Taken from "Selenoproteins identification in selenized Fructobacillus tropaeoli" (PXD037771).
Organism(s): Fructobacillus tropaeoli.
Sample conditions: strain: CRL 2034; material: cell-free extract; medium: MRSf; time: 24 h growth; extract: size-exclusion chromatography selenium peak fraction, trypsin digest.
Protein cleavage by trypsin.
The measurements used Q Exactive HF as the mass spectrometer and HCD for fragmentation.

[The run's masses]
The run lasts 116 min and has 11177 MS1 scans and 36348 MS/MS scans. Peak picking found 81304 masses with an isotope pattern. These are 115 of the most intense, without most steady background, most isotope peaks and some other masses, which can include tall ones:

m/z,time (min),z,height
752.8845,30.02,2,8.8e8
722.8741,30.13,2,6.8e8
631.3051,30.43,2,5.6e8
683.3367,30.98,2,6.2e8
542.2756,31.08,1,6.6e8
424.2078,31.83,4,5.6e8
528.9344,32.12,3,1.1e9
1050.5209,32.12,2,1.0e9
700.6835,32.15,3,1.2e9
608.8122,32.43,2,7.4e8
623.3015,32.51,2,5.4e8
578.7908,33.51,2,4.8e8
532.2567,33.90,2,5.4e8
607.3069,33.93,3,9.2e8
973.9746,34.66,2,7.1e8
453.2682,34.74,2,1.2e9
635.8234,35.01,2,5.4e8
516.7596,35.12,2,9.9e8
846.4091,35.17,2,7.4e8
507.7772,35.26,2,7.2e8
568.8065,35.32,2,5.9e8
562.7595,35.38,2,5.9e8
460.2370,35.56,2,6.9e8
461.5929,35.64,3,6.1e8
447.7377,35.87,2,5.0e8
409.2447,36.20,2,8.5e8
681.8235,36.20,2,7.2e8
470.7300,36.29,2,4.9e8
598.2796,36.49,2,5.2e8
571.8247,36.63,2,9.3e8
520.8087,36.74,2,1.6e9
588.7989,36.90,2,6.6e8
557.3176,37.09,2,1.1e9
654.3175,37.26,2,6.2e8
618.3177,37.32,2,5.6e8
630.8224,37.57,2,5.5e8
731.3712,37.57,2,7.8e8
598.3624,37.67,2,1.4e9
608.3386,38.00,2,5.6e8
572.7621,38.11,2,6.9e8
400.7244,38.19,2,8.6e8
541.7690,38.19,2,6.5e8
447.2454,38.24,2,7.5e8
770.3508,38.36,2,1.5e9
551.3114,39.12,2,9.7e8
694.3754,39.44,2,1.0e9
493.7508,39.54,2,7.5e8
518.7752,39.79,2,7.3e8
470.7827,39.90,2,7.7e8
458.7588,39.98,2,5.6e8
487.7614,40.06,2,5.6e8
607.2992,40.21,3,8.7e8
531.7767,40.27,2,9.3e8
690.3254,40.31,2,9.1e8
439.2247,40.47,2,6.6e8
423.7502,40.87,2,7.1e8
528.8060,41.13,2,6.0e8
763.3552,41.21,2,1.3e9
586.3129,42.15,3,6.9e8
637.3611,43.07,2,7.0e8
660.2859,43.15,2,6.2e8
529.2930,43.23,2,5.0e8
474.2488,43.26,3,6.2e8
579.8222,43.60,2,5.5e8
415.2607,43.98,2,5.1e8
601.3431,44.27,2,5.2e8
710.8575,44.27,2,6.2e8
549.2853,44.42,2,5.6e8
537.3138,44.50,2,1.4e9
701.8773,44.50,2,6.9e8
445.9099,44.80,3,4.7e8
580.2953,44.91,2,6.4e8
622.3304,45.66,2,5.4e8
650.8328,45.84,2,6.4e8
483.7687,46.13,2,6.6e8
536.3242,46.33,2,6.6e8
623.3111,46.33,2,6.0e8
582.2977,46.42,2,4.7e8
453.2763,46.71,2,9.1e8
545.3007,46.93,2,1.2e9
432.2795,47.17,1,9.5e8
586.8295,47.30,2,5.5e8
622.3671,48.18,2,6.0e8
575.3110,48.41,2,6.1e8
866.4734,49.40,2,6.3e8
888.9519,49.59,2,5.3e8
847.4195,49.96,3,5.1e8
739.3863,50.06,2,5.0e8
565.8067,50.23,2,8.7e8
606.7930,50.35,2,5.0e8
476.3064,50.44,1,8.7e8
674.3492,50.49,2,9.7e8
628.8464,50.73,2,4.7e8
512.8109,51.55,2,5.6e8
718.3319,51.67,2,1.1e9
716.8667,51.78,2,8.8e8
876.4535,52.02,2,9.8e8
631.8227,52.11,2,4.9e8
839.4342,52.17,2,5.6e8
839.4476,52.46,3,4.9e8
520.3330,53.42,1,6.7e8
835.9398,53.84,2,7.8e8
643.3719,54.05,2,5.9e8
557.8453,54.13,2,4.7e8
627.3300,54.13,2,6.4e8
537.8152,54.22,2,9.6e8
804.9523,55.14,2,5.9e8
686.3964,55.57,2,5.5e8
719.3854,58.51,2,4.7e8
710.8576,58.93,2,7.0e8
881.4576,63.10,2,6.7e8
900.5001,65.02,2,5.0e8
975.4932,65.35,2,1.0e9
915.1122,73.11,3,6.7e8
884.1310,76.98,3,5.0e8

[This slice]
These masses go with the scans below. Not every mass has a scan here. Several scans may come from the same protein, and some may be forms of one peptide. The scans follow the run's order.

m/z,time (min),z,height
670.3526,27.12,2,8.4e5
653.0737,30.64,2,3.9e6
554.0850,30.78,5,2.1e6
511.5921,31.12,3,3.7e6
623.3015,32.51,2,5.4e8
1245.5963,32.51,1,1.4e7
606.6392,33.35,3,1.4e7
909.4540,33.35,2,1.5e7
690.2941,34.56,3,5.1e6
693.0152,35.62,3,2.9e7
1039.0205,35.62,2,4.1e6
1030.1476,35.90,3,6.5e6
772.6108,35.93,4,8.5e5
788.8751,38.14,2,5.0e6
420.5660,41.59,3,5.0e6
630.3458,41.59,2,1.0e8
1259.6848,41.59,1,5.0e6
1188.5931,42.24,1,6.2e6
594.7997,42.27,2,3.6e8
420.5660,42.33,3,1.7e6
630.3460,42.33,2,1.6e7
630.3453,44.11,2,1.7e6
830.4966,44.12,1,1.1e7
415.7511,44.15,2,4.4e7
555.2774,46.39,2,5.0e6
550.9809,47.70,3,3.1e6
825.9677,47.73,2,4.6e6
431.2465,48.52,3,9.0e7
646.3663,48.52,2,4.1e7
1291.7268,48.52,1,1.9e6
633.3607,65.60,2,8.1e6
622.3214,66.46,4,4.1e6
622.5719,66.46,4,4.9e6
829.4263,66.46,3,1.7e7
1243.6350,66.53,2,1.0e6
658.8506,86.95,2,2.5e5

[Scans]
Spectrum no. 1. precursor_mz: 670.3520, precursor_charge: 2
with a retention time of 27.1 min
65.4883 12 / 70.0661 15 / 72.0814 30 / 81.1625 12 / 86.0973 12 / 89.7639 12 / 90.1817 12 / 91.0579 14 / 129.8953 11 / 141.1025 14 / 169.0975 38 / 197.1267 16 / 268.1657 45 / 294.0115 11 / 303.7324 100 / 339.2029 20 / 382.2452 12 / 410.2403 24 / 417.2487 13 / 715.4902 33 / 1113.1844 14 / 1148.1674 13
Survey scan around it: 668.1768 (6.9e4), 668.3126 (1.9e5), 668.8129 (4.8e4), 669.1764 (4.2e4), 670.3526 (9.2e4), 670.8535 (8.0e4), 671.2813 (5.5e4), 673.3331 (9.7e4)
Proposed peptide: APVAAAGAAGADGAAAK
ID confidence: probable, 90%
Alternatives: -
Matched peaks: 268.1657 is b3 | 169.0975 is b2 | 72.0814 is immonium V | 410.2403 is b5 | 339.2029 is b4 | 197.1267 is internal-PV | 70.0661 is immonium P | 141.1025 is a2 | 417.2487 is y5 | 382.2452 is a5

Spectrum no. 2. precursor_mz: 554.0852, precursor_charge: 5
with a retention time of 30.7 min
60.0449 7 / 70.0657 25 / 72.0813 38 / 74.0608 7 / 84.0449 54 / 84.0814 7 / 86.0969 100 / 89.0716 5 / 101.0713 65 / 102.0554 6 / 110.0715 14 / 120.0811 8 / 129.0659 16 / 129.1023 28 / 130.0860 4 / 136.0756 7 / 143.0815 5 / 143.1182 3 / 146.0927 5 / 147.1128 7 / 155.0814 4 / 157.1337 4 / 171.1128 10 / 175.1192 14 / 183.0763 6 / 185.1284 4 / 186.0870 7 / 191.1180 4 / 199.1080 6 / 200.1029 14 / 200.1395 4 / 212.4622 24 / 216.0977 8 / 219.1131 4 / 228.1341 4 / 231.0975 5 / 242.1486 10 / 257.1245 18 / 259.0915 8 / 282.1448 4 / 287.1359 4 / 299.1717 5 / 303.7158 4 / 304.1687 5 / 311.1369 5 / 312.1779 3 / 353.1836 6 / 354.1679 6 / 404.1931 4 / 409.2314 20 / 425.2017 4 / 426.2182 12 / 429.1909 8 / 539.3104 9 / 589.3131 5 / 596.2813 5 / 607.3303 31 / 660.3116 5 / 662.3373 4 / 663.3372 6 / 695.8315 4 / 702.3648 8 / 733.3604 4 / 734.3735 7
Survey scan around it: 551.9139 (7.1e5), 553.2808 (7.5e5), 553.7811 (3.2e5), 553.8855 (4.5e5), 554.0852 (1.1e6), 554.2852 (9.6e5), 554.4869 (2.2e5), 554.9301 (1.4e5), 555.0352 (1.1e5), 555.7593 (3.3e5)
Proposed peptide: RQEQQHQQQQASQAQVAALPTPHR via the M+1 peak
ID confidence: likely, 80%
Alternatives: -
Matched peaks: 86.0969 is immonium L/I | 101.0713 is immonium Q | 84.0449 is immonium E-H2O | 72.0813 is immonium V | 607.3303 is y5 | 70.0657 is immonium P | 409.2314 is y3 | 110.0715 is immonium H | 175.1192 is y1 | 242.1486 is internal-VAA | 74.0608 is immonium T | 60.0449 is immonium S | 102.0554 is immonium E | 660.3116 is b10(2+) | 299.1717 is internal-AQV | 304.1687 is y5(2+) | 589.3131 is y5-H2O | 596.2813 is b9(2+) | 404.1931 is b6(2+) | 695.8315 is b11(2+) | 287.1359 is internal-QAS | 312.1779 is y2

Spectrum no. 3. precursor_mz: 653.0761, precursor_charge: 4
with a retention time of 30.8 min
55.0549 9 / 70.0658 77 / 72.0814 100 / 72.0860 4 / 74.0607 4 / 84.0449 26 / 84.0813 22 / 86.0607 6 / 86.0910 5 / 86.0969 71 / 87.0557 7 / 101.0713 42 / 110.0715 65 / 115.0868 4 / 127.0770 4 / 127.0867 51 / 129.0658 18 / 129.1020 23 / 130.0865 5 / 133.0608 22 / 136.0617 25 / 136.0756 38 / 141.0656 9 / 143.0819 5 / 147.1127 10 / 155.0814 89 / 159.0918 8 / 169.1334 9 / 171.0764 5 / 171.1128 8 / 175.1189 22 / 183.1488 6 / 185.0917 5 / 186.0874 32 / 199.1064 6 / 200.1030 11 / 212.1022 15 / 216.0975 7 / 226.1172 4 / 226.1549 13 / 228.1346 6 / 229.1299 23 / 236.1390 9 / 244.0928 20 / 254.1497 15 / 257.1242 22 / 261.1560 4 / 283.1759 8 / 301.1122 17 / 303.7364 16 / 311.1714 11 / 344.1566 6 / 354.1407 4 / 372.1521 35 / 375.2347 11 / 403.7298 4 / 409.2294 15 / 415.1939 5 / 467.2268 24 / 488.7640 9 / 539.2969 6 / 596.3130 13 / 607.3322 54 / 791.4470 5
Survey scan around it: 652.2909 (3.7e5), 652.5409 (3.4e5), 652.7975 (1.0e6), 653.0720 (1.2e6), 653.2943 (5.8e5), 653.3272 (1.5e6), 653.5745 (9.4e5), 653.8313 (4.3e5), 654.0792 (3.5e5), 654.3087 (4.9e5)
Proposed peptide: unknown

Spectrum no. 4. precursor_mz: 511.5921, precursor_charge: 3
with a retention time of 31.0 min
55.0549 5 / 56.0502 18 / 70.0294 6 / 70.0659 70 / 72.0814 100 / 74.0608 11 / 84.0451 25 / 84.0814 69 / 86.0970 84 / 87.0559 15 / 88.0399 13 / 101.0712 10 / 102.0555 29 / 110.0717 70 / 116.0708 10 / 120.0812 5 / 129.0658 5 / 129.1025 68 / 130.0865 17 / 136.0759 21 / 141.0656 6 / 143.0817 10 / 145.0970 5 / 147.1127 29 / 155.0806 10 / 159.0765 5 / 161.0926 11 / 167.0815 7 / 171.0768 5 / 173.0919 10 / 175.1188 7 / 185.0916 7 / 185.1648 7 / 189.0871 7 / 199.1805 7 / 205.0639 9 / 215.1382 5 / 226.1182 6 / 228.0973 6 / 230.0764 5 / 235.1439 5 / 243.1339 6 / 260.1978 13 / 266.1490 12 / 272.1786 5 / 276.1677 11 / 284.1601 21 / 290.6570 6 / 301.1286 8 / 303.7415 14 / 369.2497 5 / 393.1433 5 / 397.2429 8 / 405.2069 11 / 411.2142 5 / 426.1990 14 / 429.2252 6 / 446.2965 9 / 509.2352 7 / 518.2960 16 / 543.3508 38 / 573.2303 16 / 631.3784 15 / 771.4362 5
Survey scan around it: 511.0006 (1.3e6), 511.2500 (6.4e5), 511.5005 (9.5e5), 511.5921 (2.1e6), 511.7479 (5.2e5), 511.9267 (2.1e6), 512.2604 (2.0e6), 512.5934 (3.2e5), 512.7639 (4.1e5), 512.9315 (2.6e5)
Proposed peptide: EAKDM(ox)VDNAPSVIK
ID confidence: probable, 90%
Alternatives: -
Matched peaks: 72.0814 is immonium V | 86.0970 is immonium L/I | 70.0659 is immonium P | 84.0814 is immonium K-NH3 | 129.1025 is y1-H2O | 543.3508 is y5 | 147.1127 is y1 | 102.0555 is a1 | 84.0451 is immonium E-H2O | 284.1601 is internal-PSV | 130.0865 is y1-NH3 | 573.2303 is b5-H2O | 87.0559 is immonium N | 426.1990 is b4-H2O | 260.1978 is y2 | 88.0399 is immonium D | 266.1490 is internal-PSV-H2O | 74.0608 is y1(2+) | 173.0919 is a2 | 446.2965 is y4 | 397.2429 is internal-PSVI | 167.0815 is internal-PS-H2O | 185.0916 is internal-PS | 215.1382 is y4-NH3(2+) | 230.0764 is internal-DN | 272.1786 is y5(2+)
Another precursor seems to contribute: STGM(ox)IIETR (2+), giving 175.1188 is y1 | 189.0871 is b2 | 276.1677 is y2 | 393.1433 is b4 | 405.2069 is y3 | 518.2960 is y4 | 631.3784 is y5

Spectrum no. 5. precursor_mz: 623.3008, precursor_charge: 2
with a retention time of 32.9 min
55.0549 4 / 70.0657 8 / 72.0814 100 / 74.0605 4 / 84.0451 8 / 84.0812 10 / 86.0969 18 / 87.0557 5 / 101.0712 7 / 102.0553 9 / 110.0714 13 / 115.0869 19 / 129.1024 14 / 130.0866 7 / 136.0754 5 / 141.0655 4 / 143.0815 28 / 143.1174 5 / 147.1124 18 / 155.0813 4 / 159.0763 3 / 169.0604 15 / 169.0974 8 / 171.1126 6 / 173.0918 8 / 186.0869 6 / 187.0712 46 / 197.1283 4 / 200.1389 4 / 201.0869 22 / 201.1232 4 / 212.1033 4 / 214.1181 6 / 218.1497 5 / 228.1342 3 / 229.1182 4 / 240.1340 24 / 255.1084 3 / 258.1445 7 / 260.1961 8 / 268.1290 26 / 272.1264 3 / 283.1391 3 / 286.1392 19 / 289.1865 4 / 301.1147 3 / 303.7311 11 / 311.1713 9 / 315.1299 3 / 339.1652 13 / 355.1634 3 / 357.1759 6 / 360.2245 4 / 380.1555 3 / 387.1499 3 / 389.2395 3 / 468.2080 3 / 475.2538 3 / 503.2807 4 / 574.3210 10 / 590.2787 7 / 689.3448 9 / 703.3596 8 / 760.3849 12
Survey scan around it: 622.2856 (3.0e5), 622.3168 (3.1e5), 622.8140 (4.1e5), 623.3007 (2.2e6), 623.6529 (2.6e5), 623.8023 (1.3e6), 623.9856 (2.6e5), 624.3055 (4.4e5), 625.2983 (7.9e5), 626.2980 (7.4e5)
Proposed peptide: EGVAEADANELK
ID confidence: confident, 99%
Alternatives: -
Matched peaks: 72.0814 is immonium V | 187.0712 is b2 | 268.1290 is b3-H2O | 201.0869 is internal-AE | 286.1392 is b3 | 147.1124 is y1 | 86.0969 is immonium L/I | 169.0604 is b2-H2O | 129.1024 is y1-H2O | 339.1652 is b4-H2O | 760.3849 is y7 | 84.0812 is immonium K-NH3 | 574.3210 is y5 | 102.0553 is a1 | 689.3448 is y6 | 173.0918 is internal-AE-CO | 260.1961 is y2 | 84.0451 is immonium E-H2O | 130.0866 is y1-NH3 | 258.1445 is a3 | 171.1126 is internal-VA | 186.0869 is internal-AN | 357.1759 is b4 | 87.0557 is immonium N | 143.1174 is internal-VA-CO | 503.2807 is y4 | 315.1299 is internal-ANE | 387.1499 is internal-AEAD | 301.1147 is internal-DAN | 159.0763 is a2 | 389.2395 is y3 | 468.2080 is b5-H2O | 228.1342 is internal-GVA

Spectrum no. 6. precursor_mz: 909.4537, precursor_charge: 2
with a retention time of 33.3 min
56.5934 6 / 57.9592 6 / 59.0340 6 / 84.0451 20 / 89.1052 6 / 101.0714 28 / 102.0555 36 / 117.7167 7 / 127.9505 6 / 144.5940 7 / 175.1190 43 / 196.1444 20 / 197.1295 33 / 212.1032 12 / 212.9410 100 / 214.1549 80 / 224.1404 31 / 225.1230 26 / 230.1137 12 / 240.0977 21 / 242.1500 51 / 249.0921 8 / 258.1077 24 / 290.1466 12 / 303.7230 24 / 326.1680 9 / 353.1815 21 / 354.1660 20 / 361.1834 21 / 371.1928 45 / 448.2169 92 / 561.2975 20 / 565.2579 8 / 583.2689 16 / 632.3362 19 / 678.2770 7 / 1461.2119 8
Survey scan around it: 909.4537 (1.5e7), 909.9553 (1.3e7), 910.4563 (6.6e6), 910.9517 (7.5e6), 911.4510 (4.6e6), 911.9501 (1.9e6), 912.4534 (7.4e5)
Proposed peptide: QLEQTGTATQQAISADR
ID confidence: confident, 99%
Alternatives: -
Matched peaks: 448.2169 is y4 | 214.1549 is a2 | 242.1500 is b2 | 371.1928 is b3 | 175.1190 is y1 | 102.0555 is immonium E | 224.1404 is b2-H2O | 101.0714 is a1 | 225.1230 is b2-NH3 | 258.1077 is internal-EQ | 240.0977 is internal-EQ-H2O | 361.1834 is y3 | 353.1815 is b3-H2O | 84.0451 is immonium E-H2O | 354.1660 is b3-NH3 | 561.2975 is y5 | 632.3362 is y6 | 583.2689 is b5-NH3 | 212.1032 is internal-QT-H2O | 290.1466 is y2 | 230.1137 is internal-QT

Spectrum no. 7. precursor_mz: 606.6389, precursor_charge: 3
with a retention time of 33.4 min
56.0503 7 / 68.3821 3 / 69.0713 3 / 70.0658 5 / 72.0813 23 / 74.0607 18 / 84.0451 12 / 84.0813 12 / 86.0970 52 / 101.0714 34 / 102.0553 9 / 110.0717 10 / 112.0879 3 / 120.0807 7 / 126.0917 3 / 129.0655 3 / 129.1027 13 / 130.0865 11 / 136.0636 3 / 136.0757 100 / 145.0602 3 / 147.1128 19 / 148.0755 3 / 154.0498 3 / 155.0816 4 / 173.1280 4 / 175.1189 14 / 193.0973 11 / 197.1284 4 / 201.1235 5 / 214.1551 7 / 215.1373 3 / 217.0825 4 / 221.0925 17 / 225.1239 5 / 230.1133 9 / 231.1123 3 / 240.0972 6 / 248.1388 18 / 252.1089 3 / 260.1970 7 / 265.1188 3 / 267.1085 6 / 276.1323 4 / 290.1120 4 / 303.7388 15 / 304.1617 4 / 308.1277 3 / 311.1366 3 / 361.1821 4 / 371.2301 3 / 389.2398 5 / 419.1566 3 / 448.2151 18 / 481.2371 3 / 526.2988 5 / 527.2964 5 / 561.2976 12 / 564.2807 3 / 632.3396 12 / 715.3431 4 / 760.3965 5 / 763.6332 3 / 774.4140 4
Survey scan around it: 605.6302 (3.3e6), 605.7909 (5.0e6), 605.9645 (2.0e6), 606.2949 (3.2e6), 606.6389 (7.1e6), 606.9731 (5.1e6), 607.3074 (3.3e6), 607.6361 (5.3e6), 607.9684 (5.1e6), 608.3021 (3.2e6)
Same neutral mass as scan 6, at another charge and at about the same time. Shared peaks include that scan's y1, y3, y4, y5 and y6.
Proposed peptide: QLEQTGTATQQAISADR
ID confidence: probable, 90%
Alternatives: -
Matched peaks: 86.0970 is immonium L/I | 101.0714 is a1 | 448.2151 is y4 | 74.0607 is immonium T | 175.1189 is y1 | 632.3396 is y6 | 561.2976 is y5 | 84.0451 is immonium E-H2O | 102.0553 is immonium E | 230.1133 is internal-GTA | 214.1551 is a2 | 225.1239 is b2-NH3 | 760.3965 is y7 | 361.1821 is y3 | 715.3431 is y14-H2O(2+) | 481.2371 is b4-H2O | 112.0879 is immonium R-NH3

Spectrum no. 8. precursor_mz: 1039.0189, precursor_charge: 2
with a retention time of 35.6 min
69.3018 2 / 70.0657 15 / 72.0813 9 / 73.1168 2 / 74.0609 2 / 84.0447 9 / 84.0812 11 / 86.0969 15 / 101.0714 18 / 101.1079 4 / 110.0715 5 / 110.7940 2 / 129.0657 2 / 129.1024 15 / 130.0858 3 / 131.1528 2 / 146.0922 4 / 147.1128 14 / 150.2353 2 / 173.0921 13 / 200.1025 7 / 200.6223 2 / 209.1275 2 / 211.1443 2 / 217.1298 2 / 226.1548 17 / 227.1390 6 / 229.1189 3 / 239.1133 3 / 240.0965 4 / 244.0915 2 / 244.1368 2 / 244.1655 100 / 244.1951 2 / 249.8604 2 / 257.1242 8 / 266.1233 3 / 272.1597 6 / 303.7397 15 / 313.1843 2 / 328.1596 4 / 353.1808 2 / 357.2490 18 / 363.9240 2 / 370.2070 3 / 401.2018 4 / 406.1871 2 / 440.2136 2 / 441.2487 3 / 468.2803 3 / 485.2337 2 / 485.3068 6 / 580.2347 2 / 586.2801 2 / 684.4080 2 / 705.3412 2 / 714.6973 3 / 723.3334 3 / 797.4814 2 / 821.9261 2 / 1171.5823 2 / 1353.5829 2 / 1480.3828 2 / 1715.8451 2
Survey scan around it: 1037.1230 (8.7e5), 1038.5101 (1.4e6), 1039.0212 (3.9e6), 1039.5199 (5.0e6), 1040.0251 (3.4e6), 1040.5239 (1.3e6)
Proposed peptide: TAVENAHQEQGDLAQQLPK
ID confidence: confident, 99%
Alternatives: -
Matched peaks: 244.1655 is y2 | 101.0714 is immonium Q | 357.2490 is y3 | 226.1548 is y2-H2O | 70.0657 is immonium P | 129.1024 is y1-H2O | 86.0969 is immonium L/I | 147.1128 is y1 | 173.0921 is b2 | 84.0812 is immonium K-NH3 | 72.0813 is immonium V | 84.0447 is immonium E-H2O | 257.1242 is internal-QQ | 200.1025 is internal-AQ | 272.1597 is b3 | 485.3068 is y4 | 227.1390 is y2-NH3 | 110.0715 is immonium H | 101.1079 is immonium K | 328.1596 is internal-AQQ | 401.2018 is b4 | 468.2803 is y4-NH3 | 229.1189 is internal-VE | 266.1233 is internal-HQ | 723.3334 is b7 | 370.2070 is internal-QQL | 130.0858 is y1-NH3 | 586.2801 is b6 | 684.4080 is y6 | 797.4814 is y7 | 244.0915 is internal-EN | 705.3412 is b7-H2O | 74.0609 is a1 | 313.1843 is internal-LAQ | 211.1443 is internal-LP

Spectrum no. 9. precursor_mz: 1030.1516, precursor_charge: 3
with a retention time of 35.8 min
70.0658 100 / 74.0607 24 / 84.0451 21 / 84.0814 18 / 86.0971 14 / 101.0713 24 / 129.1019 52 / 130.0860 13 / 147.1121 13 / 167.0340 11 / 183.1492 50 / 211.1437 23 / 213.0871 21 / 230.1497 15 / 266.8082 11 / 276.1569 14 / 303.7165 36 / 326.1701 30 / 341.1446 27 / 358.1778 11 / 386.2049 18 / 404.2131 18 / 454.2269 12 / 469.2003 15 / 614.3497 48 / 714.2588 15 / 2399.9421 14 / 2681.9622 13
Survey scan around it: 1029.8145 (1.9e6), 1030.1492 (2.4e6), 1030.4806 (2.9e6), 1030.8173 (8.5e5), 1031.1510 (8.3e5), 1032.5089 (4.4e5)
Proposed peptide: TKENETTNPDQQTSTPLDGATDEPIQEK via the M+1 peak
ID confidence: possible, 55%
Alternatives: -
Matched peaks: 70.0658 is immonium P | 129.1019 is y1-H2O | 183.1492 is internal-PL-CO | 614.3497 is y5 | 326.1701 is internal-PLD | 341.1446 is internal-PDQ | 101.0713 is immonium Q | 74.0607 is y1(2+) | 211.1437 is internal-PL | 84.0451 is immonium E-H2O | 213.0871 is internal-PD | 404.2131 is y3 | 84.0814 is immonium K-NH3 | 386.2049 is y3-H2O | 469.2003 is internal-PDQQ | 230.1497 is b2 | 276.1569 is y2 | 86.0971 is immonium L/I | 130.0860 is y1-NH3 | 147.1121 is y1 | 454.2269 is internal-PLDGA

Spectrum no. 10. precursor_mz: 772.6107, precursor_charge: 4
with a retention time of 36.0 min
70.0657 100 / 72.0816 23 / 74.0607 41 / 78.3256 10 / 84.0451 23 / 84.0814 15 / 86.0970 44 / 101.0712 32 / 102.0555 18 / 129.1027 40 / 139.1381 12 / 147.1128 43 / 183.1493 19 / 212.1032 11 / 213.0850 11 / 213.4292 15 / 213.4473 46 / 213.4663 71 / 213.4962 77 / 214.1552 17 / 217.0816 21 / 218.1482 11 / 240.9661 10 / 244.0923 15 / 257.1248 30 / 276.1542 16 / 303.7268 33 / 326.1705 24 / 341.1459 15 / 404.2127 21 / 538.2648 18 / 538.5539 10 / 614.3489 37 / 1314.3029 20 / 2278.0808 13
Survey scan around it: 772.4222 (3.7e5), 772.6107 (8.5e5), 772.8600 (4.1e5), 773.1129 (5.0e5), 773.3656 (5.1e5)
Proposed peptide: TKENETTNPDQQTSTPLDGATDEPIQEK
ID confidence: possible, 60%
Alternatives: -
Matched peaks: 70.0657 is immonium P | 86.0970 is immonium L/I | 147.1128 is y1 | 74.0607 is y1(2+) | 129.1027 is y1-H2O | 614.3489 is y5 | 101.0712 is immonium Q | 326.1705 is internal-PLD | 84.0451 is immonium E-H2O | 404.2127 is y3 | 102.0555 is immonium E | 276.1542 is y2 | 244.0923 is internal-DGA | 341.1459 is internal-PDQ | 84.0814 is immonium K-NH3

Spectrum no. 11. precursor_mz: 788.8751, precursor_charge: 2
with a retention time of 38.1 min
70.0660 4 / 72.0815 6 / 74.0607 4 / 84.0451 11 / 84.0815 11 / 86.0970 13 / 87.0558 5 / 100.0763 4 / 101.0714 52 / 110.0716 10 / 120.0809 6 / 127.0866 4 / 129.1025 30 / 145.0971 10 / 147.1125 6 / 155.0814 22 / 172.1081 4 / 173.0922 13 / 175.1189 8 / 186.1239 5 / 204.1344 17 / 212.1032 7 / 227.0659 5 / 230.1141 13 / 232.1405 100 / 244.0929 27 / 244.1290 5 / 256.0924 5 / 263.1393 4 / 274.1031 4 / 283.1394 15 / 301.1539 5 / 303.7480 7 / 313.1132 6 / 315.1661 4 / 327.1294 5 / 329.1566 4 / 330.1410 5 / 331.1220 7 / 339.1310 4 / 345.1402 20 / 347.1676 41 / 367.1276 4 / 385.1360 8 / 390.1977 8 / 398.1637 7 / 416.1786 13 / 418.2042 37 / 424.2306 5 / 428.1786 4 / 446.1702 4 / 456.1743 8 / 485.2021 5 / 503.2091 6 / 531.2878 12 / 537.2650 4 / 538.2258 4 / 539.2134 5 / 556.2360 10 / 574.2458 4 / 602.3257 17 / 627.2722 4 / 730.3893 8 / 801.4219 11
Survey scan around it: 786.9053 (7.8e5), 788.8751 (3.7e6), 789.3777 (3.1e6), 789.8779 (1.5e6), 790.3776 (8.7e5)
Proposed peptide: ATQN(deam)SAAMAQALADGR
ID confidence: confident, 99%
Alternatives: -
Matched peaks: 232.1405 is y2 | 101.0714 is immonium Q | 347.1676 is y3 | 418.2042 is y4 | 244.0929 is internal-QN(deam) | 155.0814 is b2-H2O | 345.1402 is internal-TQN(deam) | 602.3257 is y6 | 283.1394 is b3-H2O | 173.0922 is b2 | 416.1786 is b4 | 86.0970 is immonium L/I | 230.1141 is internal-TQ | 531.2878 is y5 | 801.4219 is y8 | 84.0451 is immonium Q-NH3 | 145.0971 is a2 | 556.2360 is b6-H2O | 175.1189 is y1 | 730.3893 is y7 | 331.1220 is internal-QN(deam)S | 212.1032 is internal-TQ-H2O | 398.1637 is b4-H2O | 503.2091 is b5 | 313.1132 is internal-QN(deam)S-H2O | 327.1294 is internal-TQN(deam)-H2O | 301.1539 is b3 | 256.0924 is internal-N(deam)SA-H2O | 330.1410 is y3-NH3 | 485.2021 is b5-H2O | 627.2722 is b7-H2O | 274.1031 is internal-N(deam)SA | 74.0607 is immonium T | 574.2458 is b6 | 329.1566 is y3-H2O

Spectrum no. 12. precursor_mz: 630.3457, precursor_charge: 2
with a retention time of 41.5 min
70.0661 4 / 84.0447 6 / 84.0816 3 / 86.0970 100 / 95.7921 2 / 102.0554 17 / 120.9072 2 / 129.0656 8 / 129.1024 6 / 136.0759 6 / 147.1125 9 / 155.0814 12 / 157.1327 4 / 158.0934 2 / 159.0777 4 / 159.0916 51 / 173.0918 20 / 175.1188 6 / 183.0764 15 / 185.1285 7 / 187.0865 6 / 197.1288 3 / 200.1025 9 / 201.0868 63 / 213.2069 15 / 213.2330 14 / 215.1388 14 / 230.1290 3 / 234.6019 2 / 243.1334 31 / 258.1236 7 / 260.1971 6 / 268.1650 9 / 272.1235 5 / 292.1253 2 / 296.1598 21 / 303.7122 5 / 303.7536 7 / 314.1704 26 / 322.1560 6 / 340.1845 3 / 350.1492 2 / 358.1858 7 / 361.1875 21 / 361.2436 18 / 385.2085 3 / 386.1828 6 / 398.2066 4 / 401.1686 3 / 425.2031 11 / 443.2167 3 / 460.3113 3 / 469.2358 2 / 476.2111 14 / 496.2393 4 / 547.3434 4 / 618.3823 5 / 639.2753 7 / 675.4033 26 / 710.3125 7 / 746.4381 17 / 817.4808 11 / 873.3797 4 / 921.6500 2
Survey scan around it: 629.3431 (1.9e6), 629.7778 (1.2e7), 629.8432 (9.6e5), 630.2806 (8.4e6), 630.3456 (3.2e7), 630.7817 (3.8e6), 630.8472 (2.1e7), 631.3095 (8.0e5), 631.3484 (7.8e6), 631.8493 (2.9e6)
Proposed peptide: EALEAAGASVTLK
ID confidence: confident, 99%
Alternatives: -
Matched peaks: 86.0970 is immonium L/I | 201.0868 is b2 | 243.1334 is internal-LE | 314.1704 is b3 | 675.4033 is y7 | 296.1598 is b3-H2O | 173.0918 is a2 | 361.2436 is y3 | 102.0554 is a1 | 746.4381 is y8 | 183.0764 is b2-H2O | 215.1388 is internal-TL | 817.4808 is y9 | 425.2031 is b4-H2O | 200.1025 is internal-AAG | 147.1125 is y1 | 129.0656 is internal-AG | 185.1285 is internal-AL | 84.0447 is immonium E-H2O | 129.1024 is y1-H2O | 260.1971 is y2 | 272.1235 is internal-EAA | 618.3823 is y6 | 159.0777 is internal-AS | 157.1327 is internal-AL-CO | 547.3434 is y5 | 496.2393 is b5-H2O | 385.2085 is internal-ALEA | 460.3113 is y4 | 197.1288 is internal-TL-H2O | 84.0816 is immonium K-NH3 | 443.2167 is b4

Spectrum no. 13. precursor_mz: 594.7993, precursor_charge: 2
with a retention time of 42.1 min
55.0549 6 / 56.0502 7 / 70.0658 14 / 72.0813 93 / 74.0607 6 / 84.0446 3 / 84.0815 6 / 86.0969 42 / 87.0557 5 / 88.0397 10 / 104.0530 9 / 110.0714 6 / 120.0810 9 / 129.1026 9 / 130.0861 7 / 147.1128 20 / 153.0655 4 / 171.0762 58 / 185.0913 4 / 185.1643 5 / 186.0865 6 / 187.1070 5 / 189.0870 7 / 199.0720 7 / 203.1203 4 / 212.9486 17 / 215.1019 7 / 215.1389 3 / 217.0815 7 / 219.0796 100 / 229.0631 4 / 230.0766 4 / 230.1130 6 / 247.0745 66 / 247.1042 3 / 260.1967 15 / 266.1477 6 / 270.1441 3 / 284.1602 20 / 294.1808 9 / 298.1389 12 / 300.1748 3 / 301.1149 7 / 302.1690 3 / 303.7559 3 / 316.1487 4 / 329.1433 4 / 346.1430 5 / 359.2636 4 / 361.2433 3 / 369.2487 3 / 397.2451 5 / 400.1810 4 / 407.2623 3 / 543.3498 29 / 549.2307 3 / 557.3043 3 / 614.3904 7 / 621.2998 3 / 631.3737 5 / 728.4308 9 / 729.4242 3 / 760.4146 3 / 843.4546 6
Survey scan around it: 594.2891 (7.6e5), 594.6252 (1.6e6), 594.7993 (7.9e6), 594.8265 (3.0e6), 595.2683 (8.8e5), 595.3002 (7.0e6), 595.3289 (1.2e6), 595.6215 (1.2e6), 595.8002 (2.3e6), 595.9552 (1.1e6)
Relative to scan 4, this peptide measures about 344.17 Da lighter. The peaks in common include scan 4's y1, y2 and y5.
Proposed peptide: DMVDNAPSVIK
ID confidence: confident, 99%
Alternatives: -
Matched peaks: 219.0796 is a2 | 72.0813 is immonium V | 247.0745 is b2 | 86.0969 is immonium L/I | 543.3498 is y5 | 284.1602 is internal-PSV | 147.1128 is y1 | 260.1967 is y2 | 70.0658 is immonium P | 88.0397 is a1 | 129.1026 is y1-H2O | 104.0530 is immonium M | 728.4308 is y7 | 130.0861 is y1-NH3 | 301.1149 is internal-DNA | 614.3904 is y6 | 215.1019 is internal-VD | 266.1477 is internal-PSV-H2O | 84.0815 is immonium K-NH3 | 186.0865 is internal-NA | 843.4546 is y8 | 397.2451 is internal-PSVI | 187.1070 is internal-SV | 346.1430 is b3 | 87.0557 is immonium N | 400.1810 is internal-VDNA | 359.2636 is y3 | 185.0913 is internal-PS | 230.0766 is internal-DN | 229.0631 is b2-H2O | 329.1433 is internal-VDN
Another precursor seems to contribute: DTVIEGNVTLK (2+), giving 217.0815 is b2 | 316.1487 is b3 | 361.2433 is y3 | 631.3737 is y6 | 760.4146 is y7

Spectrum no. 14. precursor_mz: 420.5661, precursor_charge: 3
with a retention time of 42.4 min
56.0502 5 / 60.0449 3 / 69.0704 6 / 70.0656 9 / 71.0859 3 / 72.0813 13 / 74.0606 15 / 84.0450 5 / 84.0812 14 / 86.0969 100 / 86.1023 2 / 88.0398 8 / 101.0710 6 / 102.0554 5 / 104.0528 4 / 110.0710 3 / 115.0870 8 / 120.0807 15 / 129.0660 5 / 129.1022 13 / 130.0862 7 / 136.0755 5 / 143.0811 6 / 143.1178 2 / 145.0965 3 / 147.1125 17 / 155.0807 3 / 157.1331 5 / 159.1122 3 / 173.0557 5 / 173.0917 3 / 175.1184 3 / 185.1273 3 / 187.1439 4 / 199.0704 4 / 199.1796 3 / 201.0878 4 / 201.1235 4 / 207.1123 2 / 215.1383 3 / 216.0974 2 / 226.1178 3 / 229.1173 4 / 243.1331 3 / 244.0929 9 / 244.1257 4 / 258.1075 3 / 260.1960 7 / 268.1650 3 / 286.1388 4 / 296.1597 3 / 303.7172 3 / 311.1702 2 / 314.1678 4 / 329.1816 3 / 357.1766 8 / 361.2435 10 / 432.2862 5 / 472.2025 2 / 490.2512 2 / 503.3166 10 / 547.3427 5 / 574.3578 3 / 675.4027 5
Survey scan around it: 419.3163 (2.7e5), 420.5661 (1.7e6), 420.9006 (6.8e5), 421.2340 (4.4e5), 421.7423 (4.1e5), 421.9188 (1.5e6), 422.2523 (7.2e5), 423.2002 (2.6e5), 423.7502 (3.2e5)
The same neutral mass as scan 12, at another charge. Shared peaks include scan 12's b2, b3, y1, y2, y3, y5 and y7.
Proposed peptide: EALEAAGASVTLK
ID confidence: confident, 99%
Alternatives: -
Matched peaks: 86.0969 is immonium L/I | 147.1125 is y1 | 74.0606 is y1(2+) | 84.0812 is immonium K-NH3 | 129.1022 is y1-H2O | 72.0813 is immonium V | 361.2435 is y3 | 115.0870 is internal-AA-CO | 260.1960 is y2 | 130.0862 is y1-NH3 | 101.0710 is internal-AG-CO | 143.0811 is internal-AA | 157.1331 is internal-AL-CO | 547.3427 is y5 | 84.0450 is immonium E-H2O | 129.0660 is internal-AG | 102.0554 is a1 | 675.4027 is y7 | 187.1439 is internal-TL-CO | 201.0878 is b2 | 201.1235 is internal-VT | 314.1678 is b3 | 215.1383 is internal-TL | 60.0449 is immonium S | 243.1331 is internal-LE | 173.0917 is a2 | 185.1273 is internal-AL | 296.1597 is b3-H2O | 216.0974 is internal-GAS

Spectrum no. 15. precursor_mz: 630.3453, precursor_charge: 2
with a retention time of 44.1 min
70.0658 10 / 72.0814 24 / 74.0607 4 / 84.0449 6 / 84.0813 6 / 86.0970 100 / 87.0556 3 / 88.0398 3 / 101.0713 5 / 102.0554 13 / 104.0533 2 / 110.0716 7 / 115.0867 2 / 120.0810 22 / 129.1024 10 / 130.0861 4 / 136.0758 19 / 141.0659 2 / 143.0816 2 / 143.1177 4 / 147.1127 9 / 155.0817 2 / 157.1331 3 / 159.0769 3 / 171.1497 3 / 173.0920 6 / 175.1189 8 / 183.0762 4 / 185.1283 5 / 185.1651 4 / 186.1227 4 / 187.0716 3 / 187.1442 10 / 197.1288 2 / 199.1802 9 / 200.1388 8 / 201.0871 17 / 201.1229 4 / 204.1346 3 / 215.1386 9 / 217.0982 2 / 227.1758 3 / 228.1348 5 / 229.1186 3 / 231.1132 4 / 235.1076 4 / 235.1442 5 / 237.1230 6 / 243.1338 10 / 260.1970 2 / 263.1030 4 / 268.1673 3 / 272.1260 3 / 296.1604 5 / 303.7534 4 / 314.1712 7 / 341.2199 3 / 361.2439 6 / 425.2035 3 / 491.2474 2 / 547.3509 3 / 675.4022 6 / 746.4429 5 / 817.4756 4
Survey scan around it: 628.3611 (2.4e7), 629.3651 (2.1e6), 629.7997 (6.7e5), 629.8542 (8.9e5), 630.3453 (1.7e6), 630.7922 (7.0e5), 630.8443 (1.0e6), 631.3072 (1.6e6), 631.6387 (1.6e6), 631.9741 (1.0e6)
Same neutral mass as scan 14, in a different charge state, but 2 min later. Shared peaks include that scan's b2, b3, y1, y2, y3, y5 and y7.
Proposed peptide: EALEAAGASVTLK
ID confidence: confident, 99%
Alternatives: -
Matched peaks: 86.0970 is immonium L/I | 72.0814 is immonium V | 201.0871 is b2 | 102.0554 is a1 | 243.1338 is internal-LE | 129.1024 is y1-H2O | 187.1442 is internal-TL-CO | 215.1386 is internal-TL | 147.1127 is y1 | 314.1712 is b3 | 173.0920 is a2 | 84.0449 is immonium E-H2O | 675.4022 is y7 | 84.0813 is immonium K-NH3 | 361.2439 is y3 | 296.1604 is b3-H2O | 185.1283 is internal-AL | 746.4429 is y8 | 183.0762 is b2-H2O | 74.0607 is immonium T | 201.1229 is internal-VT | 130.0861 is y1-NH3 | 817.4756 is y9 | 157.1331 is internal-AL-CO | 159.0769 is internal-AS | 425.2035 is b4-H2O | 547.3509 is y5 | 272.1260 is internal-EAA | 115.0867 is internal-AA-CO | 143.0816 is internal-AA | 260.1970 is y2 | 141.0659 is internal-AS-H2O | 197.1288 is internal-TL-H2O

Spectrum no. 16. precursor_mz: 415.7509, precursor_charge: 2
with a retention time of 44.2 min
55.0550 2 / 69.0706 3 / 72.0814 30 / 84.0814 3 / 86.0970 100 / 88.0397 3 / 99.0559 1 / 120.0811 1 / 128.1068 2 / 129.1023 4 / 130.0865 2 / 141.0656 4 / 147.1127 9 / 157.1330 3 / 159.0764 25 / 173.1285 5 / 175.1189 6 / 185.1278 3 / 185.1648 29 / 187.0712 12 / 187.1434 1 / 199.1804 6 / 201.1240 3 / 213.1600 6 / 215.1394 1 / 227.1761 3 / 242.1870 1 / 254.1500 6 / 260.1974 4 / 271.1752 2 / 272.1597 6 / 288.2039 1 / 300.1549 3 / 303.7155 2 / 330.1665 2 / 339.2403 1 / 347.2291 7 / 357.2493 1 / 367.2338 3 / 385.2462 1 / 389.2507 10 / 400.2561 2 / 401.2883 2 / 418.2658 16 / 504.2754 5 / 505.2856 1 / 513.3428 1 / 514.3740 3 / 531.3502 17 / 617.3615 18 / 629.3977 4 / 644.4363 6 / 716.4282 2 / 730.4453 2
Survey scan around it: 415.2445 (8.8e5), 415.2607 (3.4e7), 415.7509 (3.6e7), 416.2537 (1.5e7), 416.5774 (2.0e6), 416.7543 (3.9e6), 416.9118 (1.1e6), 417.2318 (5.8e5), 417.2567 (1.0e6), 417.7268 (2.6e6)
Proposed peptide: DAIIASLK
ID confidence: probable, 90%
Alternatives: -
Matched peaks: 86.0970 is immonium L/I | 159.0764 is a2 | 531.3502 is y5 | 418.2658 is y4 | 187.0712 is b2 | 147.1127 is y1 | 347.2291 is y3 | 199.1804 is internal-II-CO | 644.4363 is y6 | 272.1597 is a3 | 260.1974 is y2 | 129.1023 is y1-H2O | 227.1761 is internal-II | 88.0397 is a1 | 201.1240 is y4-NH3(2+) | 300.1549 is b3 | 157.1330 is internal-AI-CO | 84.0814 is immonium K-NH3 | 185.1278 is internal-AI | 130.0865 is y1-NH3 | 400.2561 is y4-H2O | 385.2462 is internal-IIAS | 513.3428 is y5-H2O | 242.1870 is y2-H2O
Another precursor seems to contribute: LVLDTIR (2+), giving 175.1189 is y1 | 213.1600 is b2 | 288.2039 is y2 | 389.2507 is y3 | 504.2754 is y4 | 617.3615 is y5 | 716.4282 is y6

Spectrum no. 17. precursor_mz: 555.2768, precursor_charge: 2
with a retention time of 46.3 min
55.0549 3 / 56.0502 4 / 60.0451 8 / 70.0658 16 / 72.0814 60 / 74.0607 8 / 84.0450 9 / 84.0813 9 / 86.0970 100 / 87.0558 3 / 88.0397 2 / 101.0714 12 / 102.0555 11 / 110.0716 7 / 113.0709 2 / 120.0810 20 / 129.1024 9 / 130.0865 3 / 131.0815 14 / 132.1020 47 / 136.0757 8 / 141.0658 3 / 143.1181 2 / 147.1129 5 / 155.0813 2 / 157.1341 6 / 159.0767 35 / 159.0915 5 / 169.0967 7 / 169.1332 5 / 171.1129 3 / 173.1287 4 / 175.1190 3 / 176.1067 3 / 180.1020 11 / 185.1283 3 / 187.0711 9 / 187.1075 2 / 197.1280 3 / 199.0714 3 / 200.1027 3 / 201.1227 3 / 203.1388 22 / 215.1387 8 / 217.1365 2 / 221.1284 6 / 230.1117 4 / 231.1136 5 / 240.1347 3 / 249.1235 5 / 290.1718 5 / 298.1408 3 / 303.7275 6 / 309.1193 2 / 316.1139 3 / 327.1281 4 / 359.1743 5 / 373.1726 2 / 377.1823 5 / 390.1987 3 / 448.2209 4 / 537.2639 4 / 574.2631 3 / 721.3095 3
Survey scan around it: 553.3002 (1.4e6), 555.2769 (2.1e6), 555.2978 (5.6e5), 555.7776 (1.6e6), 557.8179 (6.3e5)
Proposed peptide: unknown

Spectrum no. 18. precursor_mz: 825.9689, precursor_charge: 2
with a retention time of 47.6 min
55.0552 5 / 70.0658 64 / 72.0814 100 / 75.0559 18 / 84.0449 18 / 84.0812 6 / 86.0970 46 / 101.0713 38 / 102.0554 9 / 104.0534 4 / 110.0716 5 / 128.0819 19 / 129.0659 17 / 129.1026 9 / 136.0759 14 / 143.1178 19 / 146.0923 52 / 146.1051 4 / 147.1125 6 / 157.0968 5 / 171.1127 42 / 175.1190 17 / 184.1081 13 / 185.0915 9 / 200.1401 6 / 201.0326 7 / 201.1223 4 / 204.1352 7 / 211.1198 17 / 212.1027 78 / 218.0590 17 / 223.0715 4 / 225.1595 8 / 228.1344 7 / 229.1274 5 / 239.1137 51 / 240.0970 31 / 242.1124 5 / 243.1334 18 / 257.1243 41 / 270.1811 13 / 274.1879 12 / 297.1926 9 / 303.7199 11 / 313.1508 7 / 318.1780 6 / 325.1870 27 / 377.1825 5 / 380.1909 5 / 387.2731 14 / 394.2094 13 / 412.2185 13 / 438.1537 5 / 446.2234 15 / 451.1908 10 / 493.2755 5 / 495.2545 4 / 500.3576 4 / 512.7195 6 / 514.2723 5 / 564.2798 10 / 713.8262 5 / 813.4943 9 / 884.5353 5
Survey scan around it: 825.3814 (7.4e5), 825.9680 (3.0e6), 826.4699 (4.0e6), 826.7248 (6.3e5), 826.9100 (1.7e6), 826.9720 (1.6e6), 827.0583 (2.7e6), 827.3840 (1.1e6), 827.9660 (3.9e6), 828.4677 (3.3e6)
Proposed peptide: QQPNLSVAGQQIIVR
ID confidence: confident, 99%
Alternatives: -
Matched peaks: 72.0814 is immonium V | 212.1027 is internal-PN | 70.0658 is immonium P | 239.1137 is b2-H2O | 86.0970 is immonium L/I | 171.1127 is internal-VA | 257.1243 is b2 | 101.0713 is a1 | 240.0970 is b2-NH3 | 325.1870 is internal-PNL | 143.1178 is internal-VA-CO | 84.0449 is immonium Q-NH3 | 175.1190 is y1 | 129.0659 is internal-AG | 387.2731 is y3 | 184.1081 is internal-PN-CO | 412.2185 is internal-PNLS | 274.1879 is y2 | 451.1908 is b4-NH3 | 564.2798 is b5-NH3 | 813.4943 is y7 | 228.1344 is internal-NL | 200.1401 is internal-NL-CO | 884.5353 is y8 | 229.1274 is a2 | 201.1223 is internal-LS | 500.3576 is y4

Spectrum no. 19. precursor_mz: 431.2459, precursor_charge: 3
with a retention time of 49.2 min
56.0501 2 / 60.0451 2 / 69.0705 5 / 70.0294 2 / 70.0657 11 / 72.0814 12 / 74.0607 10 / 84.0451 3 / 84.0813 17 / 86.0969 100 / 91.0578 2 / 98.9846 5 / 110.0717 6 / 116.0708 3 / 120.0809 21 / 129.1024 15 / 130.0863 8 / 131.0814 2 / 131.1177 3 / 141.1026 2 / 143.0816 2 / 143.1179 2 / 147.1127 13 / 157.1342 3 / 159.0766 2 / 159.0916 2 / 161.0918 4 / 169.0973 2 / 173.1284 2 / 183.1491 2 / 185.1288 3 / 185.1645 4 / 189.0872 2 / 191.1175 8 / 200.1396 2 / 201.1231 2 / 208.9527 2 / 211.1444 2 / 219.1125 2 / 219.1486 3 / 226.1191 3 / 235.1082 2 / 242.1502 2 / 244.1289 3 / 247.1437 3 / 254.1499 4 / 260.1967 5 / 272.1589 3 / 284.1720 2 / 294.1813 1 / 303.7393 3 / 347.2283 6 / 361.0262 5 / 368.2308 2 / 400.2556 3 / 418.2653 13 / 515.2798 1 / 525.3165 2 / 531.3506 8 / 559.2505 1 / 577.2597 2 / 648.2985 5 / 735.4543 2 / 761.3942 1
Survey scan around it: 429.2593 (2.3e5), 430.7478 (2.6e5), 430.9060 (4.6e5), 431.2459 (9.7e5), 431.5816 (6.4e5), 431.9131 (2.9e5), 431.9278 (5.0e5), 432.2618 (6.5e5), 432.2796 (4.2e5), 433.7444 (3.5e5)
Against scan 16, this peptide measures about 461.23 Da heavier. Shared peaks include that scan's y1, y2, y3, y4 and y5. Shifted by that mass: that scan's b2 to 648.2985 (b6 here).
Proposed peptide: AFDKDAIIASLK
ID confidence: confident, 99%
Alternatives: -
Matched peaks: 86.0969 is immonium L/I | 120.0809 is immonium F | 84.0813 is immonium K-NH3 | 129.1024 is y1-H2O | 147.1127 is y1 | 418.2653 is y4 | 74.0607 is y1(2+) | 191.1175 is a2 | 130.0863 is y1-NH3 | 531.3506 is y5 | 347.2283 is y3 | 260.1967 is y2 | 648.2985 is b6 | 254.1499 is internal-IAS-H2O | 185.1288 is internal-AI | 272.1589 is internal-IAS | 157.1342 is internal-AI-CO | 244.1289 is internal-DK | 400.2556 is y4-H2O | 577.2597 is b5 | 159.0766 is internal-AS | 201.1231 is y4-NH3(2+) | 131.0814 is internal-AS-CO | 219.1125 is b2 | 60.0451 is immonium S | 559.2505 is b5-H2O

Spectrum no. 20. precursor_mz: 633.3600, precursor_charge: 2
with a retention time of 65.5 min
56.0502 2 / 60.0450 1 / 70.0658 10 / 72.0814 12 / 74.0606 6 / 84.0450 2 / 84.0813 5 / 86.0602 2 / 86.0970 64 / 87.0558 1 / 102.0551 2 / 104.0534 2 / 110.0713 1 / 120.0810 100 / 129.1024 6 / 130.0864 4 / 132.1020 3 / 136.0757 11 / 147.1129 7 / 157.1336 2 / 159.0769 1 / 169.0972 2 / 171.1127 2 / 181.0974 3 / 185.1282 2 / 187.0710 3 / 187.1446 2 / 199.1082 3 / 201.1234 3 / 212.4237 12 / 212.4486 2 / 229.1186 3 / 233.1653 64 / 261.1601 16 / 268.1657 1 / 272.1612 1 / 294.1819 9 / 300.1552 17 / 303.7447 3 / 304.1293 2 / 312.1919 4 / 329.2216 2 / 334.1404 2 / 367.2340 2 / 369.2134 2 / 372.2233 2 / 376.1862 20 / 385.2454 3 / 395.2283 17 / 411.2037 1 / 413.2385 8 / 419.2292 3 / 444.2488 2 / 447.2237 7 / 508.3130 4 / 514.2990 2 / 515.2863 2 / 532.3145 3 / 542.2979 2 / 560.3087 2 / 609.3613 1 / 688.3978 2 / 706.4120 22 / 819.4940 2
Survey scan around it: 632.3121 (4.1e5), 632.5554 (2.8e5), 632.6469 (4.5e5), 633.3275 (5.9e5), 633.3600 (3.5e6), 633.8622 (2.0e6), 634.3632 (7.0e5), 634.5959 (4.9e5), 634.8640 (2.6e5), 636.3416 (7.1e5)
Proposed peptide: FLDALPTLTFK
ID confidence: confident, 99%
Alternatives: -
Matched peaks: 120.0810 is immonium F | 233.1653 is a2 | 86.0970 is immonium L/I | 706.4120 is y6 | 376.1862 is b3 | 300.1552 is internal-LDA | 395.2283 is y3 | 261.1601 is b2 | 70.0658 is immonium P | 294.1819 is y2 | 413.2385 is internal-LDAL | 447.2237 is b4 | 147.1129 is y1 | 74.0606 is immonium T | 129.1024 is y1-H2O | 84.0813 is immonium K-NH3 | 508.3130 is y4 | 130.0864 is y1-NH3 | 312.1919 is internal-LPT | 187.0710 is internal-DA | 201.1234 is internal-LD-CO | 199.1082 is internal-PT | 532.3145 is a5 | 419.2292 is a4 | 229.1186 is internal-LD | 181.0974 is internal-PT-H2O | 542.2979 is b5-H2O | 560.3087 is b5 | 688.3978 is y6-H2O | 185.1282 is internal-AL | 171.1127 is internal-PT-CO | 819.4940 is y7 | 157.1336 is internal-AL-CO | 159.0769 is internal-DA-CO | 609.3613 is y5

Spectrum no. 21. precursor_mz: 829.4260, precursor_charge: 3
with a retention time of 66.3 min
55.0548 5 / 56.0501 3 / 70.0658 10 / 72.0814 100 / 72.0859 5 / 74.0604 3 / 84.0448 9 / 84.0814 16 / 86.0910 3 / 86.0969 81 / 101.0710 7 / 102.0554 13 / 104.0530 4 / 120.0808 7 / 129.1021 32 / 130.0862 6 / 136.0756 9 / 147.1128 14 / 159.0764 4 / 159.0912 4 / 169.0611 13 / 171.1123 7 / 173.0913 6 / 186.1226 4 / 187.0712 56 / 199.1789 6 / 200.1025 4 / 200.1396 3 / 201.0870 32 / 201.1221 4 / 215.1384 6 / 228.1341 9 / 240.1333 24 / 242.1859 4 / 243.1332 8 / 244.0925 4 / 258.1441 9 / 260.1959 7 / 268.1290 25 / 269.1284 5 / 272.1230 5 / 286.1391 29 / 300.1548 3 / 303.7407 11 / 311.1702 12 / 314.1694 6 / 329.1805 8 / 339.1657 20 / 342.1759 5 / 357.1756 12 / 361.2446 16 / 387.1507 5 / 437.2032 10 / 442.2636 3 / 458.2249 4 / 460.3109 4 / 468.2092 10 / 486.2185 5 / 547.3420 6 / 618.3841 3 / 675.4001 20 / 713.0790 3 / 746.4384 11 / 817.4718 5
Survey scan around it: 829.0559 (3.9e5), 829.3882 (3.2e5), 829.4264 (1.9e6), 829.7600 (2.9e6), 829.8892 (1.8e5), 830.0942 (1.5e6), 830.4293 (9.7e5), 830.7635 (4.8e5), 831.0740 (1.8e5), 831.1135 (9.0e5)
Against scan 12, this peptide measures about 1226.58 Da heavier. The peaks in common include that scan's y2, y3, y4, y5, y6, y7, y8 and y9.
Proposed peptide: EGVAEADANELKEALEAAGASVTLK
ID confidence: confident, 99%
Alternatives: -
Matched peaks: 72.0814 is immonium V | 86.0969 is immonium L/I | 187.0712 is b2 | 201.0870 is internal-AE | 129.1021 is y1-H2O | 286.1391 is b3 | 268.1290 is b3-H2O | 675.4001 is y7 | 339.1657 is b4-H2O | 84.0814 is immonium K-NH3 | 361.2446 is y3 | 147.1128 is y1 | 102.0554 is a1 | 169.0611 is b2-H2O | 357.1756 is b4 | 746.4384 is y8 | 468.2092 is b5-H2O | 258.1441 is a3 | 228.1341 is internal-GVA | 84.0448 is immonium E-H2O | 329.1805 is a4 | 243.1332 is internal-EL | 260.1959 is y2 | 171.1123 is internal-VA | 130.0862 is y1-NH3 | 173.0913 is internal-AE-CO | 547.3420 is y5 | 314.1694 is internal-EAL | 215.1384 is internal-TL | 272.1230 is internal-AEA | 817.4718 is y9 | 387.1507 is internal-AEAD | 486.2185 is b5 | 244.0925 is internal-NE | 242.1859 is y2-H2O | 460.3109 is y4 | 200.1025 is internal-AAG | 458.2249 is a5 | 159.0764 is a2 | 201.1221 is internal-VT | 300.1548 is internal-VAE | 74.0604 is y1(2+) | 442.2636 is internal-LKEA | 618.3841 is y6

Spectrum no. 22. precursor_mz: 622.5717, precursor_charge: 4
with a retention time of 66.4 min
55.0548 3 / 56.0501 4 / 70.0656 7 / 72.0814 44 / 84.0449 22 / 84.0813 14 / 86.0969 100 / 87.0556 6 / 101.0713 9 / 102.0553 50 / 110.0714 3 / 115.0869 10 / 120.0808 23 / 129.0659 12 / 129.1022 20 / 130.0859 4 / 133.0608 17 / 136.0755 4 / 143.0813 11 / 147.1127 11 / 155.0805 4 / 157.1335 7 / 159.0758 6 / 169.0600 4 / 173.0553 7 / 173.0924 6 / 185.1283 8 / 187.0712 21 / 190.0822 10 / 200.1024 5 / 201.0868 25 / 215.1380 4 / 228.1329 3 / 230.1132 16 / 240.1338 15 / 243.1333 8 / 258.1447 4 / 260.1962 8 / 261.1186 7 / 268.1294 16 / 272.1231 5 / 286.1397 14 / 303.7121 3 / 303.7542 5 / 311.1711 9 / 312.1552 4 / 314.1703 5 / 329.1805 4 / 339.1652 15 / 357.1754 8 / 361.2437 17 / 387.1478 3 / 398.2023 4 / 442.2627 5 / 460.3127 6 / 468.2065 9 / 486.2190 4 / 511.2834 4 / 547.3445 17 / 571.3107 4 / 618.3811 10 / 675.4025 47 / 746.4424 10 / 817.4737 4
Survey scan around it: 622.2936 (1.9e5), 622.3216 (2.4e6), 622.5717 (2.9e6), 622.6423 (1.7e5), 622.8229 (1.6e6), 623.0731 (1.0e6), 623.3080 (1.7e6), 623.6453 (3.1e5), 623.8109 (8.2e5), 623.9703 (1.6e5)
Proposed peptide: EGVAEADANELKEALEAAGASVTLK via the M+1 peak
ID confidence: confident, 98%
Alternatives: -
Matched peaks: 86.0969 is immonium L/I | 102.0553 is a1 | 675.4025 is y7 | 72.0814 is immonium V | 201.0868 is internal-AE | 84.0449 is immonium E-H2O | 187.0712 is b2 | 129.1022 is y1-H2O | 361.2437 is y3 | 547.3445 is y5 | 268.1294 is b3-H2O | 339.1652 is b4-H2O | 286.1397 is b3 | 84.0813 is immonium K-NH3 | 129.0659 is internal-AG | 143.0813 is internal-AA | 147.1127 is y1 | 618.3811 is y6 | 115.0869 is internal-AA-CO | 746.4424 is y8 | 468.2065 is b5-H2O | 101.0713 is internal-AG-CO | 260.1962 is y2 | 185.1283 is internal-AL | 243.1333 is internal-EL | 357.1754 is b4 | 157.1335 is internal-AL-CO | 159.0758 is a2 | 87.0556 is immonium N | 173.0924 is internal-AE-CO | 460.3127 is y4 | 272.1231 is internal-AEA | 200.1024 is internal-AAG | 442.2627 is internal-LKEA | 314.1703 is internal-EAL | 169.0600 is b2-H2O | 215.1380 is internal-TL | 329.1805 is a4 | 486.2190 is b5 | 130.0859 is y1-NH3 | 817.4737 is y9 | 258.1447 is a3 | 228.1329 is internal-GVA | 387.1478 is internal-AEAD

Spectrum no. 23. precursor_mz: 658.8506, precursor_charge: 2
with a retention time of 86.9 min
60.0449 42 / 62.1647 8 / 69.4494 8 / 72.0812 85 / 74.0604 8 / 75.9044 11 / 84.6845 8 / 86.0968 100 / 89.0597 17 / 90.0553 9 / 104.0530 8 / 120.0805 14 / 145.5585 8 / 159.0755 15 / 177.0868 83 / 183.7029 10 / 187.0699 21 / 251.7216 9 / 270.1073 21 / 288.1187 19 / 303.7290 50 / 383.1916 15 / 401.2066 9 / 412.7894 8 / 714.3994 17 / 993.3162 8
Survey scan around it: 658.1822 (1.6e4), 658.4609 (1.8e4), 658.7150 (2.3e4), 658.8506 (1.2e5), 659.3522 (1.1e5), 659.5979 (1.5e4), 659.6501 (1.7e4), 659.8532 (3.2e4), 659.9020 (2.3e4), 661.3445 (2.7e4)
Proposed peptide: DATILDLADLVSA
ID confidence: probable, 90%
Alternatives: -
Matched peaks: 86.0968 is immonium L/I | 72.0812 is immonium V | 177.0868 is y2 | 60.0449 is immonium S | 270.1073 is b3-H2O | 187.0699 is b2 | 288.1187 is b3 | 159.0755 is a2 | 383.1916 is b4-H2O | 401.2066 is b4 | 90.0553 is y1 | 74.0604 is immonium T

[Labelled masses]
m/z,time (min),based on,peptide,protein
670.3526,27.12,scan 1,APVAAAGAAGADGAAAK,rplL
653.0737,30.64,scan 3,unassigned,-
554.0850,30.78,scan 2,RQEQQHQQQQASQAQVAALPTPHR via the M+1 peak (uncertain),"Integral membrane protein (A0A3F3GYJ1), if the peptide is right"
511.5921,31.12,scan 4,EAKDM(ox)VDNAPSVIK,rplL
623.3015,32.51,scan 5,EGVAEADANELK,rplL
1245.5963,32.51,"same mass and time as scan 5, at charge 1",EGVAEADANELK,rplL
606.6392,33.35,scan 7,QLEQTGTATQQAISADR,Conserved extracellular matrix binding protein (A0A3F3GY40)
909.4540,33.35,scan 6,QLEQTGTATQQAISADR,Conserved extracellular matrix binding protein (A0A3F3GY40)
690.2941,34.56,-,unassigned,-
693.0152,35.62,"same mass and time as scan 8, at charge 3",TAVENAHQEQGDLAQQLPK,Conserved extracellular matrix binding protein (A0A3F3GY40)
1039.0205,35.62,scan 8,TAVENAHQEQGDLAQQLPK,Conserved extracellular matrix binding protein (A0A3F3GY40)
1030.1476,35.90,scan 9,TKENETTNPDQQTSTPLDGATDEPIQEK via the M+1 peak (uncertain),"Integral membrane protein (A0A3F3GYJ1), if the peptide is right"
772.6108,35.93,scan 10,TKENETTNPDQQTSTPLDGATDEPIQEK (uncertain),"Integral membrane protein (A0A3F3GYJ1), if the peptide is right"
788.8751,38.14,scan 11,ATQN(deam)SAAMAQALADGR,Conserved extracellular matrix binding protein (A0A3F3GY40)
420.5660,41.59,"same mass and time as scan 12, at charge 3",EALEAAGASVTLK,rplL
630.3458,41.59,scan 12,EALEAAGASVTLK,rplL
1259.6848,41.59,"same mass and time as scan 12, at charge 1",EALEAAGASVTLK,rplL
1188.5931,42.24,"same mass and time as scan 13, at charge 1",DMVDNAPSVIK,rplL
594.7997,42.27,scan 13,DMVDNAPSVIK,rplL
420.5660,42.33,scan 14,EALEAAGASVTLK,rplL
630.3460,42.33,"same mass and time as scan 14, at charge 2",EALEAAGASVTLK,rplL
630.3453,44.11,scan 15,EALEAAGASVTLK,rplL
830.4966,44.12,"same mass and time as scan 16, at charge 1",DAIIASLK,rplL
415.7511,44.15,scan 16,DAIIASLK,rplL
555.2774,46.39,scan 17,unassigned,-
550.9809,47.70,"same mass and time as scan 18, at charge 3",QQPNLSVAGQQIIVR,Conserved extracellular matrix binding protein (A0A3F3GY40)
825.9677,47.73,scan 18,QQPNLSVAGQQIIVR,Conserved extracellular matrix binding protein (A0A3F3GY40)
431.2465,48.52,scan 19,AFDKDAIIASLK,rplL
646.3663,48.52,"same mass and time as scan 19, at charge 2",AFDKDAIIASLK,rplL
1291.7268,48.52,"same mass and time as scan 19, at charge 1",AFDKDAIIASLK,rplL
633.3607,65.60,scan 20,FLDALPTLTFK,Conserved extracellular matrix binding protein (A0A3F3GY40)
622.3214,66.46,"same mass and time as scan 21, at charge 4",EGVAEADANELKEALEAAGASVTLK,rplL
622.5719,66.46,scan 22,EGVAEADANELKEALEAAGASVTLK via the M+1 peak,rplL
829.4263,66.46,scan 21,EGVAEADANELKEALEAAGASVTLK,rplL
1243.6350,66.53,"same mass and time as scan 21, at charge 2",EGVAEADANELKEALEAAGASVTLK,rplL
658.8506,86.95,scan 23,DATILDLADLVSA,rplL

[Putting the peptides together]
- Scans 1, 4, 5, 12, 13, 14, 15, 16, 19, 21, 22 and 23: 9 peptides of Large ribosomal subunit protein bL12 (rplL, A0A3F3H2B6). These scans cover residues 2-26, 37-53 and 84-122 of its 122 residues.
- Scans 6, 7, 8, 11, 18 and 20: 5 peptides of Conserved extracellular matrix binding protein (FTRO_0010590, A0A3F3GY40). These scans cover residues 46-60, 170-180, 189-205 and 232-266 of its 392 residues.